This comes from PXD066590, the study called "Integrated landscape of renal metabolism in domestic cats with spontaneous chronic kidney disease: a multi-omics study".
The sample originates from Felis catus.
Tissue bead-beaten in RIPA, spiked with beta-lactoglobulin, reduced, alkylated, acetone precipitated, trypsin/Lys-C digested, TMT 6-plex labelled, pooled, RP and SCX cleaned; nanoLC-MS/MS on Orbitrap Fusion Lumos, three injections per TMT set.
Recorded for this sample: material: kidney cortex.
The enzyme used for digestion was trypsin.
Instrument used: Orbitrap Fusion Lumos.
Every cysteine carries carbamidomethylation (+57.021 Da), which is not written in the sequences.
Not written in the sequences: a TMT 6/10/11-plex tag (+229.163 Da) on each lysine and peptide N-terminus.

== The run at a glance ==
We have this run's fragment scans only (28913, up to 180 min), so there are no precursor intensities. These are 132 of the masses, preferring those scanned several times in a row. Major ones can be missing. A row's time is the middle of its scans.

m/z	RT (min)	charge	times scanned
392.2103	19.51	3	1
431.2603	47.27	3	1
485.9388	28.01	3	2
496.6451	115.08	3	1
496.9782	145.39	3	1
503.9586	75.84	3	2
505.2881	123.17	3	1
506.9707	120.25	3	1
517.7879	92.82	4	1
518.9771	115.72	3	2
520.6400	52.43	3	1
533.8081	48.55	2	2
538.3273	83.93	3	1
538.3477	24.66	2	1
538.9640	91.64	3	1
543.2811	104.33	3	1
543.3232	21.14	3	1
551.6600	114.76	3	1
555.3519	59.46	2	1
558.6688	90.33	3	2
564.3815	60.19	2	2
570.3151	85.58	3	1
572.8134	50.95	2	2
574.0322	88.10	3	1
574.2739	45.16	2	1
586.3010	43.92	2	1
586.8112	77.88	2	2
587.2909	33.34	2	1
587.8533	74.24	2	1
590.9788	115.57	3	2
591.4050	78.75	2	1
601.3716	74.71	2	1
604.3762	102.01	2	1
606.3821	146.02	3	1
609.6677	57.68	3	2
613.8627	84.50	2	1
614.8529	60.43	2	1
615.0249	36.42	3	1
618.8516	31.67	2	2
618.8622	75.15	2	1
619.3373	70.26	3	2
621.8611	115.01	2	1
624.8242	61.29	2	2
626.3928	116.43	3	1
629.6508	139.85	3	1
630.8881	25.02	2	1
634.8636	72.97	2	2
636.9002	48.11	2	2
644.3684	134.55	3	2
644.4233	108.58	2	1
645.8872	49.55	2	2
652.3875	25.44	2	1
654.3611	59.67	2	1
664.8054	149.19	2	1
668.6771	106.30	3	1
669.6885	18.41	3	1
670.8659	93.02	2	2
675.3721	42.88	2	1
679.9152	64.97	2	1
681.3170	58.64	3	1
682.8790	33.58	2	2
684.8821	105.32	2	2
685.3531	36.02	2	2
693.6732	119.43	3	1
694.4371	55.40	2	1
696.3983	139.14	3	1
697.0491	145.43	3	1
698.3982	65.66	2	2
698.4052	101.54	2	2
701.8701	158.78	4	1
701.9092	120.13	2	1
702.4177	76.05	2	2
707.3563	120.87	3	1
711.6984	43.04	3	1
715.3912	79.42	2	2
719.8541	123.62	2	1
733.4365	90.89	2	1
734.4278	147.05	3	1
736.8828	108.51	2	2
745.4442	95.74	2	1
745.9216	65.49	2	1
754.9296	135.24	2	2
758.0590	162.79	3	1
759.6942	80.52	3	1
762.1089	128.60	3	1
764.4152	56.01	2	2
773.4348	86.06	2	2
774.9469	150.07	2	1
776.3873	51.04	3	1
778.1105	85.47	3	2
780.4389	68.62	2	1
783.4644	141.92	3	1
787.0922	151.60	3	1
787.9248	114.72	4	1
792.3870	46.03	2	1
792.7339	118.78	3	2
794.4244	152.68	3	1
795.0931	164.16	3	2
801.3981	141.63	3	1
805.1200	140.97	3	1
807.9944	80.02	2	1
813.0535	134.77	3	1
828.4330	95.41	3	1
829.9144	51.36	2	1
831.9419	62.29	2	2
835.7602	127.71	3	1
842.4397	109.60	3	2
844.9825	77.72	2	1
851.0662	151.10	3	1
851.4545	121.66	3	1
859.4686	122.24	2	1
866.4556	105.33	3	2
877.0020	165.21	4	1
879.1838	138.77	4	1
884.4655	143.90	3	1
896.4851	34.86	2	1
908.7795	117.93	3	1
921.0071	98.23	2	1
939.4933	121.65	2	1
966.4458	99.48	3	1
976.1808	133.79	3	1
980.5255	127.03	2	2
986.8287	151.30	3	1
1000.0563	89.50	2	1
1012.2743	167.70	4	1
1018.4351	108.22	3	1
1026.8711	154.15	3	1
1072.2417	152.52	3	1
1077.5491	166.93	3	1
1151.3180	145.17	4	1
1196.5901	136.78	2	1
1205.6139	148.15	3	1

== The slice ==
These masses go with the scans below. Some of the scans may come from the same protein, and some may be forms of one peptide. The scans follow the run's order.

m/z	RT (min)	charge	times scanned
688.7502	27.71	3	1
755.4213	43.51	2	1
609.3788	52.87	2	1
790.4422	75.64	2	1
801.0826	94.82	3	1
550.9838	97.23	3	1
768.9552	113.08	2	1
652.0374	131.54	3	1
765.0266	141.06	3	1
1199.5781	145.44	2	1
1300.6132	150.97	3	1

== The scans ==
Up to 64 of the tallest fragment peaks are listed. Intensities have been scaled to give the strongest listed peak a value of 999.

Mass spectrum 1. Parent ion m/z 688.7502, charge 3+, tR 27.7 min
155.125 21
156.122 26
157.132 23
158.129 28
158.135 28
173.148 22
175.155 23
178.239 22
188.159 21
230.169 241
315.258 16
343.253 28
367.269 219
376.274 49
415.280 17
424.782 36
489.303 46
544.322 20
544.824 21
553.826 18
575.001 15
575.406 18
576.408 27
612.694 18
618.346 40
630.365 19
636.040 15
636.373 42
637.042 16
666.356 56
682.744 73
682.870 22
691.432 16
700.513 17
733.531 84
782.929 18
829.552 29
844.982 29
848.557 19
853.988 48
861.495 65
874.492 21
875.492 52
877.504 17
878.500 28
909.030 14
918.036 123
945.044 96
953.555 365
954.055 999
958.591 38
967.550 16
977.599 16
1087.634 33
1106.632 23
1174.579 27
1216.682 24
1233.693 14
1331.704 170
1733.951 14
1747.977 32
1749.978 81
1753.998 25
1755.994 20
Peak assignments: 230.17 [cleaved tag]; 315.26 [a1]; 343.25 [b1]; 367.27 [y2²⁺]; 376.27 [y1]; 415.28 [b3²⁺]; 424.78 [y3²⁺]; 489.30 [y4²⁺]; 544.32 [b5²⁺]; 544.82 [y5-H2O²⁺]; 553.83 [y5²⁺]; 618.35 [y6²⁺]; 666.36 [b7²⁺]; 682.74 [prec-H2O³⁺]; 682.87 [y7²⁺]; 700.51 [b2]; 733.53 [y2]; 829.55 [b3]; 844.98 [b8²⁺]; 848.56 [y3]; 861.50 [y8²⁺]; 958.59 [b4]; 977.60 [y4]; 1087.63 [b5]; 1106.63 [y5]; 1216.68 [b6]; 1331.70 [b7]
Likeliest peptide: LKEEEEDKK
Assignment confidence: 0.99
Next best: none close
Source protein: Calreticulin (CALR, A0ABI8ARZ6)

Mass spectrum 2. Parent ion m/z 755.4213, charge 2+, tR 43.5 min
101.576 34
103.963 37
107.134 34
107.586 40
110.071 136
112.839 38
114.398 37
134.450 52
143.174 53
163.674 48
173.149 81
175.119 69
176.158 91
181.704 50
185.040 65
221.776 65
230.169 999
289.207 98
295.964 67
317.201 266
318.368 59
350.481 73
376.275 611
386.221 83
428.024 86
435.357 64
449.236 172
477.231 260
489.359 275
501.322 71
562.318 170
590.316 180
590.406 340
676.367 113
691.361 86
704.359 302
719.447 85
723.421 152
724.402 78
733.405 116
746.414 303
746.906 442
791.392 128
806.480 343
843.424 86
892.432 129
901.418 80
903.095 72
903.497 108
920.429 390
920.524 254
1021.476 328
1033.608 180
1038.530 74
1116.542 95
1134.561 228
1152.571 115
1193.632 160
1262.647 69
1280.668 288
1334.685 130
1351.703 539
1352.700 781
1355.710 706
Peak assignments: 230.17 [cleaved tag]; 289.21 [a1]; 317.20 [b1]; 376.28 [y1]; 449.24 [a2]; 477.23 [b2]; 489.36 [y2]; 562.32 [a3]; 590.32 [b3]; 590.41 [y3]; 676.37 [a4]; 704.36 [b4]; 719.45 [y4]; 746.41 [prec-H2O²⁺]; 746.91 [prec-NH3²⁺]; 791.39 [b5]; 806.48 [y5]; 892.43 [a6]; 903.50 [y6-NH3]; 920.43 [b6]; 920.52 [y6]; 1021.48 [b7]; 1033.61 [y7]; 1116.54 [b8-H2O]; 1134.56 [b8]; 1193.63 [y8]
Likeliest peptide: SCLNSETLK
Assignment confidence: 0.99
Next best: none close
Source protein: X-prolyl aminopeptidase 2 (XPNPEP2, A0ABI7W527)

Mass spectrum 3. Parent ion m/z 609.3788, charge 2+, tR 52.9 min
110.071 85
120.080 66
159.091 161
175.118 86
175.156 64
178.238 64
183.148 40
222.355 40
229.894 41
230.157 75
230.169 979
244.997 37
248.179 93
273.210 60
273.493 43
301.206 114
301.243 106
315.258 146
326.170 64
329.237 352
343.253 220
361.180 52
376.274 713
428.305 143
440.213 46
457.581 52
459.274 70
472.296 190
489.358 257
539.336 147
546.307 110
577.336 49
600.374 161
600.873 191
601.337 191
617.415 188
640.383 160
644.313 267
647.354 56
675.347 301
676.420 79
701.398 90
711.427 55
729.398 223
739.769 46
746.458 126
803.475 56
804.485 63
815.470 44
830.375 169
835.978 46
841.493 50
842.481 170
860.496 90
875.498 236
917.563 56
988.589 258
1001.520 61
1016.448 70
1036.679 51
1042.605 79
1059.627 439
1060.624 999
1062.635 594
Peak assignments: 230.17 [cleaved tag]; 315.26 [a1]; 343.25 [b1]; 376.27 [y1]; 472.30 [b2]; 489.36 [y2]; 600.37 [prec-H2O²⁺]; 600.87 [prec-H2O²⁺ isotope]; 601.34 [b3]; 617.42 [y4]; 701.40 [a5]; 729.40 [b5]; 746.46 [y5]; 842.48 [b6]; 875.50 [y6]
Likeliest peptide: LEEAGIK
Assignment confidence: 0.25
Next best: IEEAGLK, probability 0.25
Source protein: WD repeat and FYVE domain containing 3 (WDFY3, A0ABI7ZR38), if the peptide is right

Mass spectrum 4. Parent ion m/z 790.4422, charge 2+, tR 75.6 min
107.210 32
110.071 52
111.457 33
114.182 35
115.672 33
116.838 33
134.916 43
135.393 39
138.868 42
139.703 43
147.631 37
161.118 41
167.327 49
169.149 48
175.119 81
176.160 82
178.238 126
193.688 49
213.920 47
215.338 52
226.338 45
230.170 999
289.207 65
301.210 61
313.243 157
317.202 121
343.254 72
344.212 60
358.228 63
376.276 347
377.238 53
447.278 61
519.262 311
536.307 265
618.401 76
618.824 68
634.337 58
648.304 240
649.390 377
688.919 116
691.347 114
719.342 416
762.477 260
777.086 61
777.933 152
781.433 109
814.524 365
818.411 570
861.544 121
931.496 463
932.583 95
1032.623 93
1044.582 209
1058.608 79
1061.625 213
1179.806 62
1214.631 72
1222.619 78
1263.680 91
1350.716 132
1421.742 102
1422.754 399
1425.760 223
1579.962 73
Peak assignments: 230.17 [cleaved tag]; 289.21 [a1]; 317.20 [b1]; 376.28 [y1]; 519.26 [b3]; 536.31 [y2]; 648.30 [b4]; 649.39 [y3]; 691.35 [a5]; 719.34 [b5]; 762.48 [y4]; 781.43 [prec-H2O²⁺]; 818.41 [b6]; 861.54 [y5]; 931.50 [b7]; 932.58 [y6]; 1044.58 [b8]; 1061.63 [y7]; 1263.68 [y9]
Likeliest peptide: SSDEAVILCK
Assignment confidence: 0.99
Next best: none close
Source protein: 26S proteasome non-ATPase regulatory subunit 13 (PSMD13, A0ABI7W4U7)

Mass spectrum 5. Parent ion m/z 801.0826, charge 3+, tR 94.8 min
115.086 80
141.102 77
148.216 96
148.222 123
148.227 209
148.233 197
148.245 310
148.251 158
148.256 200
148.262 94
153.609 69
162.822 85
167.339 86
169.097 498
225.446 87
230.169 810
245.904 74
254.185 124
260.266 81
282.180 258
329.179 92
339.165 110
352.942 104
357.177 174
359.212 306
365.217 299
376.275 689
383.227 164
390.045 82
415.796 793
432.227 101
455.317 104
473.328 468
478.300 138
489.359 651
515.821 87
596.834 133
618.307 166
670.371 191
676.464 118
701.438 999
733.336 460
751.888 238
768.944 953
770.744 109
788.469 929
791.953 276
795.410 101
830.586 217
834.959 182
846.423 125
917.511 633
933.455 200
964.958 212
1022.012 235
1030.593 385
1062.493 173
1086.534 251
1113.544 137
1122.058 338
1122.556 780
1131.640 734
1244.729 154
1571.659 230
Peak assignments: 230.17 [cleaved tag]; 357.18 [QDL internal]; 359.21 [b1]; 376.28 [y1]; 415.80 [y3²⁺]; 455.32 [y2-H2O]; 473.33 [y2]; 596.83 [y6²⁺]; 618.31 [b3]; 670.37 [y7²⁺]; 733.34 [b4]; 795.41 [prec-NH3³⁺]; 830.59 [y3]; 834.96 [y10²⁺]; 846.42 [b5]; 933.46 [b6]; 964.96 [b12²⁺]; 1022.01 [y13²⁺]; 1062.49 [b7]; 1571.66 [b11]
Likeliest peptide: EMQDLSEFCSDKPK
Assignment confidence: 0.99
Next best: none close
Source protein: PAT complex subunit CCDC47 (CCDC47, A0ABI7XCE1)

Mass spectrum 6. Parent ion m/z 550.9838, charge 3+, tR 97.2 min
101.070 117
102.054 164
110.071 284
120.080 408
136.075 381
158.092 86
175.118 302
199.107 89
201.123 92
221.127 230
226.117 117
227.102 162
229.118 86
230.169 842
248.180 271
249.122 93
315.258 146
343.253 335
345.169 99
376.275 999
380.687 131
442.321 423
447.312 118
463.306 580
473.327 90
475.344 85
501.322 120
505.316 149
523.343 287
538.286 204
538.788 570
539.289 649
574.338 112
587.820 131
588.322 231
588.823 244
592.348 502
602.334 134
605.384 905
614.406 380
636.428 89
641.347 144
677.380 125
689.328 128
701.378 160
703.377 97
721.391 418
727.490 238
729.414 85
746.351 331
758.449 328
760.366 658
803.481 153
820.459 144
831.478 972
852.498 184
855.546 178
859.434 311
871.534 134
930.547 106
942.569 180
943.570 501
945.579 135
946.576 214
Peak assignments: 102.05 [E immonium]; 136.08 [Y immonium]; 230.17 [cleaved tag]; 315.26 [a1]; 343.25 [b1]; 376.28 [y1]; 442.32 [b2]; 463.31 [y2]; 574.34 [y3-H2O]; 592.35 [y3]; 605.38 [b3]; 703.38 [y4-H2O]; 721.39 [y4]; 803.48 [a5]; 820.46 [y5]; 831.48 [b5]; 930.55 [b6]
Likeliest peptide: LVYPEVEESK
Assignment confidence: 0.99
Next best: none close
Source protein: Sodium/nucleoside cotransporter (SLC28A1, A0ABI7YTL7)

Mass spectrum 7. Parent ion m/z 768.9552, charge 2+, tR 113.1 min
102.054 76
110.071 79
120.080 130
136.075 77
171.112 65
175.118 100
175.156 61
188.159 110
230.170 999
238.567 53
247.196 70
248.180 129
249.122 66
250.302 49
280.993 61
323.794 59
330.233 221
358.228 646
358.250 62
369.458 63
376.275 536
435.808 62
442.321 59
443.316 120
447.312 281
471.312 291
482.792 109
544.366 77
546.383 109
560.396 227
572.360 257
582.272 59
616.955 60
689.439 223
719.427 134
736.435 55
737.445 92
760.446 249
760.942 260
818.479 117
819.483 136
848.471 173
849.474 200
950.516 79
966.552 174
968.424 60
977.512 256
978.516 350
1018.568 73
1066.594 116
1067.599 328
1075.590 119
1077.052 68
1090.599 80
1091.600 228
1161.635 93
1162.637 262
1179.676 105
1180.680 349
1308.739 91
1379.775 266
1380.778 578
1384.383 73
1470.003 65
Peak assignments: 102.05 [E immonium]; 120.08 [F immonium]; 230.17 [cleaved tag]; 249.12 [TF internal]; 330.23 [a1]; 358.23 [b1]; 376.28 [y1]; 443.32 [a2]; 447.31 [y2]; 471.31 [b2]; 544.37 [a3]; 560.40 [y3]; 572.36 [b3]; 689.44 [y4]; 719.43 [b4]; 760.45 [prec-NH3²⁺]; 760.94 [prec-NH3²⁺ isotope]; 818.48 [y5]; 848.47 [b5]; 977.51 [b6]; 1066.59 [y7]; 1090.60 [b7]; 1161.64 [b8]; 1179.68 [y8]
Likeliest peptide: QLTFEEIAK
Assignment confidence: 0.99
Next best: none close
Source protein: 26S proteasome non-ATPase regulatory subunit 13 (PSMD13, A0ABI7W4U7)

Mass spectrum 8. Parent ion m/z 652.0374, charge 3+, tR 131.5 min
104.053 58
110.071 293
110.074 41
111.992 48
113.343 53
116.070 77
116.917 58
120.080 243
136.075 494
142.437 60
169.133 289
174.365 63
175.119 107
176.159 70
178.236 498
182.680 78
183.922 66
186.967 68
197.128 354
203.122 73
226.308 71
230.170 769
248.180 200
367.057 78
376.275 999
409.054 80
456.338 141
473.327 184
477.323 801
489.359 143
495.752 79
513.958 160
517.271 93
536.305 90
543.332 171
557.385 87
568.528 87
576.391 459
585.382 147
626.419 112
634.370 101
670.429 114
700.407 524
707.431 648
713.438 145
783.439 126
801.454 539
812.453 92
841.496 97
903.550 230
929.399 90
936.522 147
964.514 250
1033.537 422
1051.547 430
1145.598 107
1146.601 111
Peak assignments: 104.05 [M immonium]; 136.08 [Y immonium]; 169.13 [PV-CO internal]; 197.13 [PV internal]; 230.17 [cleaved tag]; 376.28 [y1]; 456.34 [b2]; 477.32 [y2]; 557.39 [a3]; 576.39 [y3]; 585.38 [b3]; 700.41 [b4]; 707.43 [y4]; 783.44 [b5-H2O]; 801.45 [b5]; 903.55 [y6]; 936.52 [a6]; 964.51 [b6]; 1033.54 [b7-H2O]; 1051.55 [b7]
Likeliest peptide: LIEDTYSPVMVTK
Assignment confidence: 0.99
Next best: none close
Source protein: X-prolyl aminopeptidase 2 (XPNPEP2, A0ABI7W527)

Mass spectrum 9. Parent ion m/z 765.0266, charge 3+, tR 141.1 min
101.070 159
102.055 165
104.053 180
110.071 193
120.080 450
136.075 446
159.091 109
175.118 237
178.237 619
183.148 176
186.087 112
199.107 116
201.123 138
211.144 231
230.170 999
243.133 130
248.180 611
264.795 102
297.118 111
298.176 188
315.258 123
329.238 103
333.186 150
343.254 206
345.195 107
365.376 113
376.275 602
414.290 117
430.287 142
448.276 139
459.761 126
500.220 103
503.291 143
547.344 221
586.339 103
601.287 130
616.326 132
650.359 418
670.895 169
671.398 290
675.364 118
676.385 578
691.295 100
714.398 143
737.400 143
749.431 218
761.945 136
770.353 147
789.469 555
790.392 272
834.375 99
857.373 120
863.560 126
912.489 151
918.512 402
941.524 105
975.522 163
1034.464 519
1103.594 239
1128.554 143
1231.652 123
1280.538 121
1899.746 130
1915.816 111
Peak assignments: 102.06 [E immonium]; 104.05 [M immonium]; 120.08 [F immonium]; 136.08 [Y immonium]; 175.12 [y1]; 230.17 [cleaved tag]; 329.24 [b1]; 333.19 [y3]; 430.29 [b2]; 503.29 [y5]; 650.36 [y6]; 675.36 [b4]; 749.43 [y7]; 790.39 [b5]; 912.49 [y8]; 1034.46 [b7]; 1128.55 [y10]; 1280.54 [b9]
Likeliest peptide: VTMNDEDMDTYVFAVGTR
Assignment confidence: 0.99
Next best: none close
Source protein: PAT complex subunit CCDC47 (CCDC47, A0ABI7XCE1)

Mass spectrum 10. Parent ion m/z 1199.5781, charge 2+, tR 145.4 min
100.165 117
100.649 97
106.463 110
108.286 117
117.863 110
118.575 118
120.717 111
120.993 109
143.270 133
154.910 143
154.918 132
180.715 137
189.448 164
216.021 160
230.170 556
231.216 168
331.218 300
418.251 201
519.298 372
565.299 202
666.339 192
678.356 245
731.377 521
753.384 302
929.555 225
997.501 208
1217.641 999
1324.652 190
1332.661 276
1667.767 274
Peak assignments: 230.17 [cleaved tag]; 565.30 [b3]; 666.34 [b4]; 678.36 [y6]; 753.38 [b5]
Likeliest peptide: GMFTSIEPGYYQDGEFGIR with an M+2 precursor
Assignment confidence: 0.60
Next best: none close
Source protein: X-prolyl aminopeptidase 2 (XPNPEP2, A0ABI7W527), if the peptide is right

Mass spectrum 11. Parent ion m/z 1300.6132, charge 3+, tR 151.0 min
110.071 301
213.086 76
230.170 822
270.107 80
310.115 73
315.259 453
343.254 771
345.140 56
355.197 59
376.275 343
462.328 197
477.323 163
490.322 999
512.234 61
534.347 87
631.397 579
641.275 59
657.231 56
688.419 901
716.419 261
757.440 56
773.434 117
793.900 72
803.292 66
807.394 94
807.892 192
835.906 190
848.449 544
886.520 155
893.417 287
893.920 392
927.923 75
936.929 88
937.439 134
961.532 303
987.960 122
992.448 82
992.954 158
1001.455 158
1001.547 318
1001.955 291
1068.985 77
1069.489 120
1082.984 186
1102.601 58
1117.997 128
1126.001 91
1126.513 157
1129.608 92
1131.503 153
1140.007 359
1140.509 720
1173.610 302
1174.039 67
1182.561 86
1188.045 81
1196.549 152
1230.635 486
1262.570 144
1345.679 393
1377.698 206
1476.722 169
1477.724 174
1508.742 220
Peak assignments: 110.07 [H immonium]; 213.09 [PD internal]; 230.17 [cleaved tag]; 270.11 [GPD internal]; 310.12 [HGD internal]; 315.26 [a1]; 343.25 [b1]; 345.14 [DQT internal]; 376.28 [y1]; 462.33 [a2]; 477.32 [y2]; 490.32 [b2]; 512.23 [PEGLD internal]; 534.35 [y3]; 631.40 [y4]; 688.42 [y5]; 716.42 [b4]; 773.43 [b5]; 807.39 [b12²⁺]; 835.91 [b13²⁺]; 848.45 [y6]; 886.52 [b6]; 893.42 [b14²⁺]; 893.92 [b14²⁺ isotope]; 927.92 [b15-H2O²⁺]; 936.93 [b15²⁺]; 937.44 [b15²⁺ isotope]; 961.53 [y7]; 992.45 [b16-H2O²⁺]; 992.95 [b16-H2O²⁺ isotope]; 1001.46 [b16²⁺]; 1001.55 [b7]; 1001.96 [b16²⁺ isotope]; 1082.98 [b17²⁺]; 1129.61 [b8]; 1131.50 [b18-NH3²⁺]; 1140.01 [b18²⁺]; 1140.51 [b18²⁺ isotope]; 1173.61 [y9]; 1188.05 [b19-NH3²⁺]; 1196.55 [b19²⁺]; 1345.68 [b10]; 1377.70 [y11]; 1476.72 [b11]; 1477.72 [b11 isotope]; 1508.74 [y12]
Likeliest peptide: LFPEGLDQTDMHGDSEYNIMFGPDICGPGTK
Assignment confidence: 0.99
Next best: none close
Source protein: Calreticulin (CALR, A0ABI8ARZ6)

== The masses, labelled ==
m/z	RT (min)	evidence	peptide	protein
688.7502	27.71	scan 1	LKEEEEDKK	CALR
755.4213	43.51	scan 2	SCLNSETLK	XPNPEP2
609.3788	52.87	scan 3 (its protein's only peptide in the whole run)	LEEAGIK (only a guess)	WDFY3, if the peptide is right (rests on one peptide)
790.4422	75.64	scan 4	SSDEAVILCK	PSMD13
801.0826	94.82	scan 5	EMQDLSEFCSDKPK	CCDC47
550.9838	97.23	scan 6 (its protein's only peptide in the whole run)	LVYPEVEESK	SLC28A1 (rests on one peptide)
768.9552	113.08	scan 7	QLTFEEIAK	PSMD13
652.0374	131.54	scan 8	LIEDTYSPVMVTK	XPNPEP2
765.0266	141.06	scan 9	VTMNDEDMDTYVFAVGTR	CCDC47
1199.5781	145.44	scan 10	GMFTSIEPGYYQDGEFGIR with an M+2 precursor (uncertain)	XPNPEP2, if the peptide is right
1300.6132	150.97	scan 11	LFPEGLDQTDMHGDSEYNIMFGPDICGPGTK	CALR

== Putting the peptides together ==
- Scans 1 and 11: 2 peptides of Calreticulin (CALR, A0ABI8ARZ6). These scans cover residues 112-142 and 367-375 of its 417 residues.
- Scans 2 and 8: 2 peptides of X-prolyl aminopeptidase 2 (XPNPEP2, A0ABI7W527). These scans cover residues 281-289 and 343-355 of its 675 residues. Scan 10 may belong here too.
- Scans 4 and 7: 2 peptides of 26S proteasome non-ATPase regulatory subunit 13 (PSMD13, A0ABI7W4U7). These scans cover residues 106-115 and 290-298 of its 376 residues.
- Scans 5 and 9: 2 peptides of PAT complex subunit CCDC47 (CCDC47, A0ABI7XCE1). These scans cover residues 249-266 and 275-288 of its 483 residues.